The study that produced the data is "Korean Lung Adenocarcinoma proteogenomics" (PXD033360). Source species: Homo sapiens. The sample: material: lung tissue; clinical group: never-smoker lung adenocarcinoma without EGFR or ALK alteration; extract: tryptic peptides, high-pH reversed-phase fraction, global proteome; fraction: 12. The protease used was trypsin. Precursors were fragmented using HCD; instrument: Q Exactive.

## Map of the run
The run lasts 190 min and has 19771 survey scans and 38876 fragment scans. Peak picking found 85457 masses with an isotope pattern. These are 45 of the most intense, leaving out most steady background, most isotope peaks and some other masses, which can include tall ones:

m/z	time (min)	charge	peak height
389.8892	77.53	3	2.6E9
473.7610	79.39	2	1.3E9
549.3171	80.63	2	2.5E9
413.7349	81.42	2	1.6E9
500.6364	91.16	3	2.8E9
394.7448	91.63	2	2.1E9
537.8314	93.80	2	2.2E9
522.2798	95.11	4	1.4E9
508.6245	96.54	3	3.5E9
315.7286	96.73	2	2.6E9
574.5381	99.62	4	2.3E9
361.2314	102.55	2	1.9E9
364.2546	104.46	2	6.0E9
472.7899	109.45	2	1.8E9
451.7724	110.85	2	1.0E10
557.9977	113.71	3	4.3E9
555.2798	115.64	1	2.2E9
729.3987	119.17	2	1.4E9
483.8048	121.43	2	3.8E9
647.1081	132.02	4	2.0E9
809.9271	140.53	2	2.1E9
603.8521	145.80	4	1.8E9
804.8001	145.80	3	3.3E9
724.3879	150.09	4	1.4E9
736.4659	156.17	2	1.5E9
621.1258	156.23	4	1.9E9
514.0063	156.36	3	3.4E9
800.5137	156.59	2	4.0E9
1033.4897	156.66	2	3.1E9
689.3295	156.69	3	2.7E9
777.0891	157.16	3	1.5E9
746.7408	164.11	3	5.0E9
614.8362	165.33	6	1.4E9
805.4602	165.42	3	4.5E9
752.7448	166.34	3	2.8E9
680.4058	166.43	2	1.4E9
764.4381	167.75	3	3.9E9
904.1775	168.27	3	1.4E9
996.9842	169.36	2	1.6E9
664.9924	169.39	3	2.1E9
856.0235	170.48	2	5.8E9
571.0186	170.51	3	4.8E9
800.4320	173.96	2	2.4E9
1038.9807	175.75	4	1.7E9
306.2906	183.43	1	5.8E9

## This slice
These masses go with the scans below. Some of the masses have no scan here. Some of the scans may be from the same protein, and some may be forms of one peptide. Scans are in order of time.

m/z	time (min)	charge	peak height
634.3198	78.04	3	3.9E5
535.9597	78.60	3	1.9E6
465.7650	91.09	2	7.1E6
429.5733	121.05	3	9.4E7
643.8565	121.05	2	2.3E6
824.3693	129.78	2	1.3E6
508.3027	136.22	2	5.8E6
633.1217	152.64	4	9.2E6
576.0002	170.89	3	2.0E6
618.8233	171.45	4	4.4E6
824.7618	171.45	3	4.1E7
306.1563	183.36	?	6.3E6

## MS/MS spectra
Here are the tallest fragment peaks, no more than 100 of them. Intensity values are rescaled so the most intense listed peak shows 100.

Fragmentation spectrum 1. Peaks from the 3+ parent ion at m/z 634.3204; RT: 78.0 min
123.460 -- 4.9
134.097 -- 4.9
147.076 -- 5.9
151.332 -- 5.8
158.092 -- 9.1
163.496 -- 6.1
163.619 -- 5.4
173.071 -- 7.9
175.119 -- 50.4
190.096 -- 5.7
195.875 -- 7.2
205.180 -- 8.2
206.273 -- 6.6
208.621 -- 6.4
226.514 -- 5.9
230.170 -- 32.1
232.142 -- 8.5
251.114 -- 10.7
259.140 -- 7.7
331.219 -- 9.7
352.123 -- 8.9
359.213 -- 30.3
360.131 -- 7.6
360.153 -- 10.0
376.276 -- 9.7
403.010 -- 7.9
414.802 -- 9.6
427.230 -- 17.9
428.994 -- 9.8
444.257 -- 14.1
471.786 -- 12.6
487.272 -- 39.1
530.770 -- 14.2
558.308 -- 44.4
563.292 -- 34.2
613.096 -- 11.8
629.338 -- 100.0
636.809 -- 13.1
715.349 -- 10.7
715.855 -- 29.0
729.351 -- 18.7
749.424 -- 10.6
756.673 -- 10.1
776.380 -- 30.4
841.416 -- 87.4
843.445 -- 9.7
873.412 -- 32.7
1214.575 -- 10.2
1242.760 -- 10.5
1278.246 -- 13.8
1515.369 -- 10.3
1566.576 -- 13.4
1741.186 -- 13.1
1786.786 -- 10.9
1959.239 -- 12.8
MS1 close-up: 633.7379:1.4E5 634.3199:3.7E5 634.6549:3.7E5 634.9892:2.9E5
Annotated peaks: y1 +R = 175.12; y4 +PAT = 444.26; y6 +GQ = 629.34; y8 +PD = 841.42; y10²⁺ +QR = 563.29; b1 +[+229.1629]-E = 359.21; b2 +Q = 487.27; b3 +A = 558.31; b4 +W[+31.9898] = 776.38; b6²⁺ +QR = 530.77; b8²⁺ +PD = 636.81; b10²⁺ +GQ = 729.35; y1-NH3 = 158.09; y2-NH3 = 259.14; y4-NH3 = 427.23; a1 = 331.22; cleaved tag = 230.17
Likeliest peptide: [+229.1629]-EQAW[+31.9898]QRPDGQPATR
Assignment confidence: 0.90
Source protein: Basement membrane-specific heparan sulfate proteoglycan core protein (HSPG2, P98160)

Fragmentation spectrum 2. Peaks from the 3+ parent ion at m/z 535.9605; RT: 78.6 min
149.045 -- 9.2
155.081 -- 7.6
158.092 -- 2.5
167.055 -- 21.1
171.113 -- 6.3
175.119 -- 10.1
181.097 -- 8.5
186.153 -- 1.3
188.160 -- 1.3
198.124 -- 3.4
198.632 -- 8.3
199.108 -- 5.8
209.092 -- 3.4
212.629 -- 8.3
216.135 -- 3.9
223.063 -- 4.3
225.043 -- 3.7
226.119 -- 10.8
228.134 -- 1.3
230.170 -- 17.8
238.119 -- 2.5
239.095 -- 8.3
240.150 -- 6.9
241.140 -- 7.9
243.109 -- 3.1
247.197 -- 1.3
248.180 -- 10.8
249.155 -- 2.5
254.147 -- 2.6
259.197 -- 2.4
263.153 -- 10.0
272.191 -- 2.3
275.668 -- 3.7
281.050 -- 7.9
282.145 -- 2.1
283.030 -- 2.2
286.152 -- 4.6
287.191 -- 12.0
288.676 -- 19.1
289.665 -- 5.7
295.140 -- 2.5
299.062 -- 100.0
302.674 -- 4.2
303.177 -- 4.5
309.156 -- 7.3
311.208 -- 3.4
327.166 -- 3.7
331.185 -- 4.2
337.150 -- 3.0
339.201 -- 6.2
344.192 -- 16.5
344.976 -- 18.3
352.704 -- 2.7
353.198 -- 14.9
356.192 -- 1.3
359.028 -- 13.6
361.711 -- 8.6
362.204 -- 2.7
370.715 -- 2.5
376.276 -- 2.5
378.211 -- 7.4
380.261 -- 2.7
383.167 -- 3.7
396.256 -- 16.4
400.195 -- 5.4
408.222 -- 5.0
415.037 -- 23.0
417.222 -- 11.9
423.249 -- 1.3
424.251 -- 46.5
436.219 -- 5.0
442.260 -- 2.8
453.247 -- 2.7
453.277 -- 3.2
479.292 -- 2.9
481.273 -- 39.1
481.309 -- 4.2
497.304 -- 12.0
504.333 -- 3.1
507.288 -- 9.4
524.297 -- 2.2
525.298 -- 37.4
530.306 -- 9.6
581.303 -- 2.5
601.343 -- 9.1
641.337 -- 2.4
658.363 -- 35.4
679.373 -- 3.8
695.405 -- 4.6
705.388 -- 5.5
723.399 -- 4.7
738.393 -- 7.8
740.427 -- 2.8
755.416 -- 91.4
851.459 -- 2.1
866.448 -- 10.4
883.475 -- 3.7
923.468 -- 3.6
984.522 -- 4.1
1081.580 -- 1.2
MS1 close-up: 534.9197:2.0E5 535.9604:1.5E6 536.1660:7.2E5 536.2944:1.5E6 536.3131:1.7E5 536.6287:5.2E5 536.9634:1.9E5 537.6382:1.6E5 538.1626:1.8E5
Annotated peaks: y1 +R = 175.12; y2 +Q = 303.18; y3 +N = 417.22; y4 +L = 530.31; y5 +A = 601.34; y6 +G = 658.36; y7 +P = 755.42; y7²⁺ = 378.21; y8 +Q = 883.48; y9 +T = 984.52; y10 +P = 1081.58; b1 +[+229.1629]-G = 287.19; b2 +H = 424.25; b2²⁺ = 212.63; b3 +T = 525.30; b3²⁺ = 263.15; b5 +PT = 723.40; b5²⁺ = 362.20; b6 +Q = 851.46; y1-NH3 = 158.09; y2-NH3 = 286.15; y3-NH3 = 400.20; y6-NH3 = 641.34; y7-NH3 = 738.39; y8-NH3 = 866.45; b3-H2O = 507.29; b3-H2O²⁺ = 254.15; b4-H2O²⁺ = 302.67; b5-H2O = 705.39; b5-H2O²⁺ = 353.20; a1 = 259.20; a2 = 396.26; a3 = 497.30; a5 = 695.41; int PG = 155.08; int TP-CO = 171.11; int TP-H2O = 181.10; int QP-CO = 198.12; int TP = 199.11; int QP = 226.12; int LN = 228.13; int NQ = 243.11; int PTQ-H2O = 309.16; int PTQ = 327.17; int PGAL = 339.20; int LNQ = 356.19; int PGALN = 453.25; int PGALNQ = 581.30; cleaved tag = 230.17
Likeliest peptide: [+229.1629]-GHTPTQPGALNQR
Assignment confidence: 0.99
Source protein: Basement membrane-specific heparan sulfate proteoglycan core protein (HSPG2, P98160)

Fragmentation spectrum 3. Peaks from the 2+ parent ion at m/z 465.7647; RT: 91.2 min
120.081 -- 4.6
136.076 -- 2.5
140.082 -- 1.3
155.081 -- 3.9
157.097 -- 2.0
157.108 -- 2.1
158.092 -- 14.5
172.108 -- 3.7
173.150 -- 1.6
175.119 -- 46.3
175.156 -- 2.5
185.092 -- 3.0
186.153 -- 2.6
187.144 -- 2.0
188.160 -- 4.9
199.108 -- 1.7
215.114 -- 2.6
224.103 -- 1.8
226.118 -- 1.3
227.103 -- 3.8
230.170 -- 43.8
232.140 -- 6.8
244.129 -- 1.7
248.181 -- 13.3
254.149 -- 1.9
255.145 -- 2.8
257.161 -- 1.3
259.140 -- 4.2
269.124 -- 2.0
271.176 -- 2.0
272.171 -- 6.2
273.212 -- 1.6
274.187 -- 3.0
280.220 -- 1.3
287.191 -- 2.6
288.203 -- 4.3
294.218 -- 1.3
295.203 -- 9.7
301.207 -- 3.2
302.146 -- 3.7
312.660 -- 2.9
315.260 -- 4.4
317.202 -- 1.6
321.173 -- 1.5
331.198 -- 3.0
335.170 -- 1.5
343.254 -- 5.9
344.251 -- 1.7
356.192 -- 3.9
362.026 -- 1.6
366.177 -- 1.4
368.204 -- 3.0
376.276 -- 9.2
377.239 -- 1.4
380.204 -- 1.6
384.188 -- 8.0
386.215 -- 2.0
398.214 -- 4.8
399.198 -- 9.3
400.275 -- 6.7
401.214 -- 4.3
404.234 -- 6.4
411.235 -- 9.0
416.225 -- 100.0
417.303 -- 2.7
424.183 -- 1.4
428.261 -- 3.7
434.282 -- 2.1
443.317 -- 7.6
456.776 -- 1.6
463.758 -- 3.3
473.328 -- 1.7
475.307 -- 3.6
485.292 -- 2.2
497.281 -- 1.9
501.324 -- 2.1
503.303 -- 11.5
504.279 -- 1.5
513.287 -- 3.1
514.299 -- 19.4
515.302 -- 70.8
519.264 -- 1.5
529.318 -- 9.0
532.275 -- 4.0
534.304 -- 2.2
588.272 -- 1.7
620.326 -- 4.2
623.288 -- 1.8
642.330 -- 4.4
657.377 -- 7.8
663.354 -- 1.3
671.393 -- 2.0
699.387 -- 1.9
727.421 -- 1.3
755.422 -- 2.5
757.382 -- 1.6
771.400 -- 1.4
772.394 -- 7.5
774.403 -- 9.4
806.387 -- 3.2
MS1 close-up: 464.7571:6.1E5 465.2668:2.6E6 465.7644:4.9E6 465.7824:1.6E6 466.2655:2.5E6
Annotated peaks: y1 +R = 175.12; y2 +G = 232.14; y4 +PS = 416.23; y6 +GD = 588.27; b1 +[+229.1629]-L = 343.25; b2 +G = 400.28; b3 +D = 515.30; b5 +PS = 699.39; y1-H2O = 157.11; y1-NH3 = 158.09; y2-NH3 = 215.11; y3-NH3 = 302.15; y4-H2O = 398.21; y4-NH3 = 399.20; a1 = 315.26; a5 = 671.39; int PS-CO = 157.10; int PS = 185.09; cleaved tag = 230.17
Likeliest peptide: [+229.1629]-LGDPSGR
Assignment confidence: 0.85
Could also be: other - 0.15
Source protein: Tyrosine--tRNA ligase, mitochondrial (YARS2, Q9Y2Z4)

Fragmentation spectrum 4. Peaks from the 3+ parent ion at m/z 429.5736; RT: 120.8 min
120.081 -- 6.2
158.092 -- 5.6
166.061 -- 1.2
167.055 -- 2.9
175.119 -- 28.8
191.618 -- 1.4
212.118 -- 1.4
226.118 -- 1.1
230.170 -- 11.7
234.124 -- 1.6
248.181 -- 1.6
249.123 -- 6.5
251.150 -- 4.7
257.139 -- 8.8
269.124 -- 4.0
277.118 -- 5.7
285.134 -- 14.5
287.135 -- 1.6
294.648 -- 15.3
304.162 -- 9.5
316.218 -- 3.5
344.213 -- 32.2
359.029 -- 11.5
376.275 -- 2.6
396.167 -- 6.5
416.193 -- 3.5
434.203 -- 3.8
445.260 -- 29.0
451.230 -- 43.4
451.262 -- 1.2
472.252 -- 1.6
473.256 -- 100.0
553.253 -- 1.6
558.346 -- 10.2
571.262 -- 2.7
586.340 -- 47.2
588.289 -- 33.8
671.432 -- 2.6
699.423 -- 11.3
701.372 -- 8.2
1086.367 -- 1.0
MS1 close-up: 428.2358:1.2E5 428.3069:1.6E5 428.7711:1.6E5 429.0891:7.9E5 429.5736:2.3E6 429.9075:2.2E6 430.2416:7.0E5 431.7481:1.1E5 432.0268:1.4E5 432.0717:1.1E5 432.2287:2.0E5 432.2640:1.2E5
Annotated peaks: y1 +R = 175.12; y2 +E = 304.16; y3 +F = 451.23; y3²⁺ = 226.12; y4 +H = 588.29; y4²⁺ = 294.65; y5 +L = 701.37; y7²⁺ +EL = 472.25; b1 +[+229.1629]-N = 344.21; b2 +E = 473.26; b3 +L = 586.34; b4 +L = 699.42; y1-NH3 = 158.09; y2-NH3 = 287.14; y3-NH3 = 434.20; y4-NH3 = 571.26; a1 = 316.22; a2 = 445.26; a3 = 558.35; a4 = 671.43; int FE-CO = 249.12; int LH = 251.15; int HF-CO = 257.14; int FE = 277.12; int HF = 285.13; immonium F = 120.08; cleaved tag = 230.17
Likeliest peptide: [+229.1629]-NELLHFER
Assignment confidence: 0.99
Source protein: Basement membrane-specific heparan sulfate proteoglycan core protein (HSPG2, P98160)

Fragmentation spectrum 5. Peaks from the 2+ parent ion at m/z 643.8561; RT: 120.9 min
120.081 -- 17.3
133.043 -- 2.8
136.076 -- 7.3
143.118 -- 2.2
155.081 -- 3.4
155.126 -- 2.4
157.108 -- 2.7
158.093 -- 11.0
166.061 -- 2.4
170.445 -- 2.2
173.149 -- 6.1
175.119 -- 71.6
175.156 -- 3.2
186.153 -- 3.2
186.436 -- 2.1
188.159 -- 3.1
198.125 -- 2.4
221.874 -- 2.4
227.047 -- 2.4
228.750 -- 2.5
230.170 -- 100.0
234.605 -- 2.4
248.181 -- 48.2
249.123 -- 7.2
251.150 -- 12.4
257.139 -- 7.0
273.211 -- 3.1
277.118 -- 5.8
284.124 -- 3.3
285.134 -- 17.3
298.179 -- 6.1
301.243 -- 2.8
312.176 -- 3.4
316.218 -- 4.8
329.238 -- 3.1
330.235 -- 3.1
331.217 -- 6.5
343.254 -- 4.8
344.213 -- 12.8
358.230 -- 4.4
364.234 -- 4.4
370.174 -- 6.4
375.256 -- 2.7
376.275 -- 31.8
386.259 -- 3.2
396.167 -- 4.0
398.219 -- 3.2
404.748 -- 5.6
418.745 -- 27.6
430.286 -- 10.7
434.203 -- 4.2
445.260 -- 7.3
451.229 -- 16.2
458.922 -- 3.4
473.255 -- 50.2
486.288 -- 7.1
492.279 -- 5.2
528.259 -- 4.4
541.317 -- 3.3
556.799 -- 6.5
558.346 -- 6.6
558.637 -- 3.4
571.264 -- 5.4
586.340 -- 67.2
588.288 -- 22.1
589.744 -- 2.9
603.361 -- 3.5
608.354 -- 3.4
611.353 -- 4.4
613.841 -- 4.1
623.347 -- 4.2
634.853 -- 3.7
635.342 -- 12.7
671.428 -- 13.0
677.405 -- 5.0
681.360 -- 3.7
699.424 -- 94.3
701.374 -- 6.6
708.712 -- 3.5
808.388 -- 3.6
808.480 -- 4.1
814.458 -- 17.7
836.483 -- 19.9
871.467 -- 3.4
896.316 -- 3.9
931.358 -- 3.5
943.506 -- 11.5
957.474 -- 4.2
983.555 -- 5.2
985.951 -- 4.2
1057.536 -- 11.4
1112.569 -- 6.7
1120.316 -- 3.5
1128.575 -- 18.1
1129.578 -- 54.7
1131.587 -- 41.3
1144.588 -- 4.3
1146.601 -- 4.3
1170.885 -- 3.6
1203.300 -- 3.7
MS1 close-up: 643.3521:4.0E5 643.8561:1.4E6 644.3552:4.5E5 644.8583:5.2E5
The same neutral mass as scan 4, at another charge and at about the same time. Shared peaks include scan 4's b1, b2, b3, b4, y1, y3, y4 and y5.
Annotated peaks: y1 +R = 175.12; y3 +FE = 451.23; y4 +H = 588.29; y5 +L = 701.37; y6 +L = 814.46; y7 +E = 943.51; b1 +[+229.1629]-N = 344.21; b2 +E = 473.26; b3 +L = 586.34; b4 +L = 699.42; b5 +H = 836.48; b5²⁺ = 418.75; b6 +F = 983.56; b6²⁺ = 492.28; b7²⁺ +E = 556.80; y1-H2O = 157.11; y1-NH3 = 158.09; y3-NH3 = 434.20; y4-NH3 = 571.26; a1 = 316.22; a2 = 445.26; a3 = 558.35; a4 = 671.43; prec-H2O²⁺ = 634.85; prec-NH3²⁺ = 635.34; int FE-CO = 249.12; int LH = 251.15; int HF-CO = 257.14; int FE = 277.12; int HF = 285.13; int LLH = 364.23; int LHF = 398.22; immonium F = 120.08; cleaved tag = 230.17
Likeliest peptide: [+229.1629]-NELLHFER
Assignment confidence: 0.99
Source protein: Basement membrane-specific heparan sulfate proteoglycan core protein (HSPG2, P98160)

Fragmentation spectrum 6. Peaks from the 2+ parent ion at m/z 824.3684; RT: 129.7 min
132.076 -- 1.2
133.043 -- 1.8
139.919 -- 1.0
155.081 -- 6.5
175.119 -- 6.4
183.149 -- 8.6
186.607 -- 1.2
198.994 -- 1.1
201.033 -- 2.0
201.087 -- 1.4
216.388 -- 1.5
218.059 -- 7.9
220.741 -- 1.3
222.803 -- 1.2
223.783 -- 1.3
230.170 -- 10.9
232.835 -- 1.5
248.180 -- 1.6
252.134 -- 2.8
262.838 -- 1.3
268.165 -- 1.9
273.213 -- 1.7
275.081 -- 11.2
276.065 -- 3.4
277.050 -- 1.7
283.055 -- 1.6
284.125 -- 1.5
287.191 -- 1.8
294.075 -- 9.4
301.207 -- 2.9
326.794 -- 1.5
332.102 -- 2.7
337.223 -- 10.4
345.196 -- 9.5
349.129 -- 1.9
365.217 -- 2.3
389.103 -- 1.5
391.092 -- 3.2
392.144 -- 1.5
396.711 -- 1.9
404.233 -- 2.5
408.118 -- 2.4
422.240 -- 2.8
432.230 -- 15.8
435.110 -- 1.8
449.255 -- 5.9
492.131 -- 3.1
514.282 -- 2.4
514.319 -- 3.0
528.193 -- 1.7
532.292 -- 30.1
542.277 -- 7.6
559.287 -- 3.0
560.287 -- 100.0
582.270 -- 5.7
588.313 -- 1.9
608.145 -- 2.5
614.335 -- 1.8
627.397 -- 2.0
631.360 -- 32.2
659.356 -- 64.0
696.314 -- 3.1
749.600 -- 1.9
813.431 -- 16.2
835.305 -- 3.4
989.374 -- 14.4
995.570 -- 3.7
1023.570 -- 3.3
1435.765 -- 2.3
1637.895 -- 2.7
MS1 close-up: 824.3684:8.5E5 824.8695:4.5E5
Annotated peaks: y2 +C[+57.0215]D = 294.08; y3 +N = 408.12; y7 = 835.31; y9 +PG = 989.37; b1 +[+229.1629]-D = 345.20; b2 +S = 432.23; b3 +Q = 560.29; b4 +V = 659.36; b6 +PG = 813.43; b8 +PI = 1023.57; y2-H2O = 276.07; y3-NH3 = 391.09; y5-NH3 = 608.15; b3-H2O = 542.28; a2 = 404.23; a3 = 532.29; a4 = 631.36; a8 = 995.57; int PG = 155.08; int GC[+57.0215] = 218.06; int PGP = 252.13; int GPI = 268.17; int C[+57.0215]N = 275.08; int GC[+57.0215]N = 332.10; int PGPI = 365.22; int PGPIG = 422.24; int C[+57.0215]NC[+57.0215] = 435.11; int GC[+57.0215]NC[+57.0215] = 492.13; int PGPIGC[+57.0215] = 582.27; immonium C(cam) = 133.04; cleaved tag = 230.17
Likeliest peptide: [+229.1629]-DSQVPGPIGC[+57.0215]NC[+57.0215]D
Assignment confidence: 0.99
Source protein: Basement membrane-specific heparan sulfate proteoglycan core protein (HSPG2, P98160)

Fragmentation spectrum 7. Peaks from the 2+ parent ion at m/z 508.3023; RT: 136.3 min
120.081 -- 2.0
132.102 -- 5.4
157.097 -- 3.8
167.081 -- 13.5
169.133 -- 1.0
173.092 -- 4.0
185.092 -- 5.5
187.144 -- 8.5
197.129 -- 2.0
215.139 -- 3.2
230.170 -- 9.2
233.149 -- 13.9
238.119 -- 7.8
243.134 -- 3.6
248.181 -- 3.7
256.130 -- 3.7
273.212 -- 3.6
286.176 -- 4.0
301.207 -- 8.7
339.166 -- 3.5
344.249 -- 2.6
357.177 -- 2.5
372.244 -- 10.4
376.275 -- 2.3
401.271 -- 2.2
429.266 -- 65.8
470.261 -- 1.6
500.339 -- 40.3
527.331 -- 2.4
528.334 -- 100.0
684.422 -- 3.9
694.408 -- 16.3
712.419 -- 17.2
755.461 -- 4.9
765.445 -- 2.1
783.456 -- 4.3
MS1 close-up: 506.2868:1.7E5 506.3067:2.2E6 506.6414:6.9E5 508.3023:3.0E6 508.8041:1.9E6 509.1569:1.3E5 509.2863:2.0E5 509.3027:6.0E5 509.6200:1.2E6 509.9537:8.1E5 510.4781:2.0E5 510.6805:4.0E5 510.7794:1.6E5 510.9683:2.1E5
Annotated peaks: y1 +I = 132.10; y2 +T = 233.15; b1 +[+229.1629]-A = 301.21; b2 +A = 372.24; b3 +G = 429.27; b4 +V = 528.33; b6 +PS = 712.42; b7 +A = 783.46; y2-H2O = 215.14; y3-H2O = 286.18; y5-H2O = 470.26; b6-H2O = 694.41; b7-H2O = 765.45; a1 = 273.21; a2 = 344.25; a3 = 401.27; a4 = 500.34; a6 = 684.42; a7 = 755.46; int GV = 157.10; int PS-H2O = 167.08; int VP-CO = 169.13; int AT = 173.09; int PS = 185.09; int VP = 197.13; int PSA-H2O = 238.12; int PSA = 256.13; int PSAT = 357.18; cleaved tag = 230.17
Likeliest peptide: [+229.1629]-AAGVPSATI
Assignment confidence: 0.99
Source protein: Basement membrane-specific heparan sulfate proteoglycan core protein (HSPG2, P98160)

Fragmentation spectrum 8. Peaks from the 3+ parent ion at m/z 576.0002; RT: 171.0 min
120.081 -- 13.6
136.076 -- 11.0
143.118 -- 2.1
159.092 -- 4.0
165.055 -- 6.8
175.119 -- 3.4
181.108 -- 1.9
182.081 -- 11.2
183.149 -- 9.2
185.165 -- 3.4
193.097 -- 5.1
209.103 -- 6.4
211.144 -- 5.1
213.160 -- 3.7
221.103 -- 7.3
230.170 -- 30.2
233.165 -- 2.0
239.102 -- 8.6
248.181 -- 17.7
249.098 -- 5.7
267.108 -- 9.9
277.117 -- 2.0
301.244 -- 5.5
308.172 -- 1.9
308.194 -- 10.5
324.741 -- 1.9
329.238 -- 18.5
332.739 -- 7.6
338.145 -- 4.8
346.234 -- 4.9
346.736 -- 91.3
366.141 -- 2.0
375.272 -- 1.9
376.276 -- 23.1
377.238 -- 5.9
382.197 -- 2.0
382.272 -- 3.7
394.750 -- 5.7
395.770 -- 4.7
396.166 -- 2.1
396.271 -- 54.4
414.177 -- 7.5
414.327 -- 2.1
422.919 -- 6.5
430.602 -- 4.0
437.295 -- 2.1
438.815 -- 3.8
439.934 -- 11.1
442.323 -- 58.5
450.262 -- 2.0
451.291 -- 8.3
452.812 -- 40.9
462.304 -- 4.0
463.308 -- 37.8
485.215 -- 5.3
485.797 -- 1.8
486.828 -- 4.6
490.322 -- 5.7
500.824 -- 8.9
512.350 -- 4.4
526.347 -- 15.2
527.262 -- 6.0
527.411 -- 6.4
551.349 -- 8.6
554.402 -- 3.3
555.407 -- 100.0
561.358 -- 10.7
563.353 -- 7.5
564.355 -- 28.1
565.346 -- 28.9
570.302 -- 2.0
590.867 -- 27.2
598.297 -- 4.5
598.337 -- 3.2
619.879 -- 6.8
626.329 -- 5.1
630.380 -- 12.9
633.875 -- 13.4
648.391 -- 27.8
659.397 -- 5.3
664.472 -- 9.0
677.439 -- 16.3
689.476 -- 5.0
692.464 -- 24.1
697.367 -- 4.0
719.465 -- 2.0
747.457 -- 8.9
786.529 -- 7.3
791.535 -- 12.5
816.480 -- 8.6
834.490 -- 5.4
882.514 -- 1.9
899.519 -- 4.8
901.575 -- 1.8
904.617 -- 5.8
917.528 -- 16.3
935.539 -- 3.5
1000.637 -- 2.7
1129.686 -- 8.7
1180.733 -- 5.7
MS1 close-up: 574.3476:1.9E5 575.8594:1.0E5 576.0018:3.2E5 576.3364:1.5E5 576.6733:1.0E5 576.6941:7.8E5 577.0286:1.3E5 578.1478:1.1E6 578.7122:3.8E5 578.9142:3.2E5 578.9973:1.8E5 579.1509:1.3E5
Annotated peaks: y1 +Y = 182.08; y2 +G = 239.10; b1 +[+229.1629]-V = 329.24; b2 +L = 442.32; b3 +L = 555.41; b4 +H = 692.46; b4²⁺ = 346.74; b5 +V = 791.54; b5²⁺ = 396.27; b6 +L = 904.62; b6²⁺ = 452.81; b7²⁺ +F = 526.35; b8 +E = 1180.73; b8²⁺ = 590.87; b9²⁺ +H = 659.40; a1 = 301.24; a2 = 414.33; a3 = 527.41; a4 = 664.47; int HA-CO = 181.11; int VL-CO = 185.17; int HA = 209.10; int VL = 213.16; int EH-H2O = 249.10; int EH = 267.11; int FE = 277.12; int HAV = 308.17; int EHA = 338.15; int FEH-H2O = 396.17; int FEH = 414.18; int FEHA = 485.22; int LFEH = 527.26; immonium F = 120.08; immonium Y = 136.08; cleaved tag = 230.17
Likeliest peptide: [+229.1629]-VLLHVLFEHAVGY
Assignment confidence: 0.99
Source protein: Nucleolar protein 56 (NOP56, O00567)

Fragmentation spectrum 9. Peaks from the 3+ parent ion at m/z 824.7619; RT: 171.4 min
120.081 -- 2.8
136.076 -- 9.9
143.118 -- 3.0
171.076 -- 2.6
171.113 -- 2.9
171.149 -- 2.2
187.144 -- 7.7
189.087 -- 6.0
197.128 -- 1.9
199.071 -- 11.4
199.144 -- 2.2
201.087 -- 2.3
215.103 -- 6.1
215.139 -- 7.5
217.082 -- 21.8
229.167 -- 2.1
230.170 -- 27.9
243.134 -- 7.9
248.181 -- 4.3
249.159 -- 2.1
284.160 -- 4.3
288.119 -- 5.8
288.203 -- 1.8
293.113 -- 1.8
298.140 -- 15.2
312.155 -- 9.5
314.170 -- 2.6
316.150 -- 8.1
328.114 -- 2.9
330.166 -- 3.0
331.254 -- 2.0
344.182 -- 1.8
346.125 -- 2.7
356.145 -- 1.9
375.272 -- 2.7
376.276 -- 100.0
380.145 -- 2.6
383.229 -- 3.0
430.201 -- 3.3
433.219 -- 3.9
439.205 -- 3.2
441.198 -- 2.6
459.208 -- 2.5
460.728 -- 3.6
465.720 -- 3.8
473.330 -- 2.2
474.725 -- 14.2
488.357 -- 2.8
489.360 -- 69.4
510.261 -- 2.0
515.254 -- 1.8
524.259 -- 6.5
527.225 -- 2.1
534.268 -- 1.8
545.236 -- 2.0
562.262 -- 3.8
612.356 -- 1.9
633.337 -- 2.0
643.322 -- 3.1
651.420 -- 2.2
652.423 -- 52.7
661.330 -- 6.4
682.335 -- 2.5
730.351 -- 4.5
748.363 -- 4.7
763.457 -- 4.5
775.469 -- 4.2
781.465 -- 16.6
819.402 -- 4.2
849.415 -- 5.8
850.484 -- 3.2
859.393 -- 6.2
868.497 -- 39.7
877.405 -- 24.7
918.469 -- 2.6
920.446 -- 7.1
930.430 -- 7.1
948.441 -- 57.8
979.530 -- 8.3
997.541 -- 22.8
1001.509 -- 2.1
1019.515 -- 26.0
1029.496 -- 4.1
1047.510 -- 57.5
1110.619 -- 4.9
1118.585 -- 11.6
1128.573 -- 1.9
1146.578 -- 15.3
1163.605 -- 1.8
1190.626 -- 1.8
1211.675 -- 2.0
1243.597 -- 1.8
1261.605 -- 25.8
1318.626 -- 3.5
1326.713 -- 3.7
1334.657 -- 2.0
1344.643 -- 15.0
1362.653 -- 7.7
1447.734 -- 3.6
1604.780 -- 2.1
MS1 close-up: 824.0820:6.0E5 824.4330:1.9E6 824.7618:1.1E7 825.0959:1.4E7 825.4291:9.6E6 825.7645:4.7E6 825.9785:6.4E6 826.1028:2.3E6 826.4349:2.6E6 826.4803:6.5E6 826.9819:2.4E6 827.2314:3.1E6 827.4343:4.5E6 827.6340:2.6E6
Annotated peaks: y1 +K[+229.1629] = 376.28; y2 +L = 489.36; y3 +Y = 652.42; y4 +E = 781.47; y5 +S = 868.50; y6 +E = 997.54; y7 +L = 1110.62; y8 +T = 1211.68; b3 +EFR = 433.22; b4 +E = 562.26; b5 +V = 661.33; b6 +S = 748.36; b7 +E = 877.41; b7²⁺ = 439.21; b8 +A = 948.44; b8²⁺ = 474.73; b9 +V = 1047.51; b9²⁺ = 524.26; b10 +V = 1146.58; b11 +D = 1261.61; b12 +T = 1362.65; b14 +LE = 1604.78; y4-H2O = 763.46; y5-H2O = 850.48; y6-H2O = 979.53; y18-NH3²⁺ = 1163.61; b4-NH3 = 545.24; b5-H2O = 643.32; b6-H2O = 730.35; b7-H2O = 859.39; b7-H2O²⁺ = 430.20; b8-H2O = 930.43; b8-H2O²⁺ = 465.72; b9-H2O = 1029.50; b9-H2O²⁺ = 515.25; b10-H2O = 1128.57; b11-H2O = 1243.60; b12-H2O = 1344.64; a4 = 534.27; a5 = 633.34; a7 = 849.42; a8 = 920.45; a9 = 1019.52; a10 = 1118.59; a12 = 1334.66; int AV-CO = 143.12; int AV = 171.11; int VV-CO = 171.15; int TL-CO = 187.14; int SE-CO = 189.09; int TL-H2O = 197.13; int SE-H2O = 199.07; int VV = 199.14; int EA = 201.09; int VD = 215.10; int TL = 215.14; int SE = 217.08; int LE = 243.13; int SEA = 288.12; int EY = 293.11; int EVS-H2O = 298.14; int DTL-H2O = 312.16; int VVD = 314.17; int EVS = 316.15; int ESE-H2O = 328.11; int DTL = 330.17; int TLE = 344.18; int ESE = 346.13; int SEY = 380.15; int DTLE = 459.21; immonium F = 120.08; immonium Y = 136.08; cleaved tag = 230.17
Likeliest peptide: EFREVSEAVVDTLESEYLK[+229.1629]
Assignment confidence: 0.99
Source protein: Basement membrane-specific heparan sulfate proteoglycan core protein (HSPG2, P98160)

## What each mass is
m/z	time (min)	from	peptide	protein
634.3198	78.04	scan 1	[+229.1629]-EQAW[+31.9898]QRPDGQPATR	HSPG2
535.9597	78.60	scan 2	[+229.1629]-GHTPTQPGALNQR	HSPG2
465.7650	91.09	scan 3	[+229.1629]-LGDPSGR	YARS2
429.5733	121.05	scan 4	[+229.1629]-NELLHFER	HSPG2
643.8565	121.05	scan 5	[+229.1629]-NELLHFER	HSPG2
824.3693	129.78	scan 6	[+229.1629]-DSQVPGPIGC[+57.0215]NC[+57.0215]D	HSPG2
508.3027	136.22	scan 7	[+229.1629]-AAGVPSATI	HSPG2
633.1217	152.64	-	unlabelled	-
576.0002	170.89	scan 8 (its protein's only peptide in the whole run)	[+229.1629]-VLLHVLFEHAVGY	NOP56 (rests on one peptide)
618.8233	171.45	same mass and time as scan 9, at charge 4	EFREVSEAVVDTLESEYLK[+229.1629]	HSPG2
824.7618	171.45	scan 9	EFREVSEAVVDTLESEYLK[+229.1629]	HSPG2
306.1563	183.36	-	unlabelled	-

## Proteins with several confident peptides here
- Scans 1, 2, 4, 5, 6, 7 and 9: 6 peptides of Basement membrane-specific heparan sulfate proteoglycan core protein (HSPG2, P98160). These scans cover residues 107-125, 648-660, 1061-1074, 1266-1278, 1979-1987 and 3347-3354 of its 4391 residues.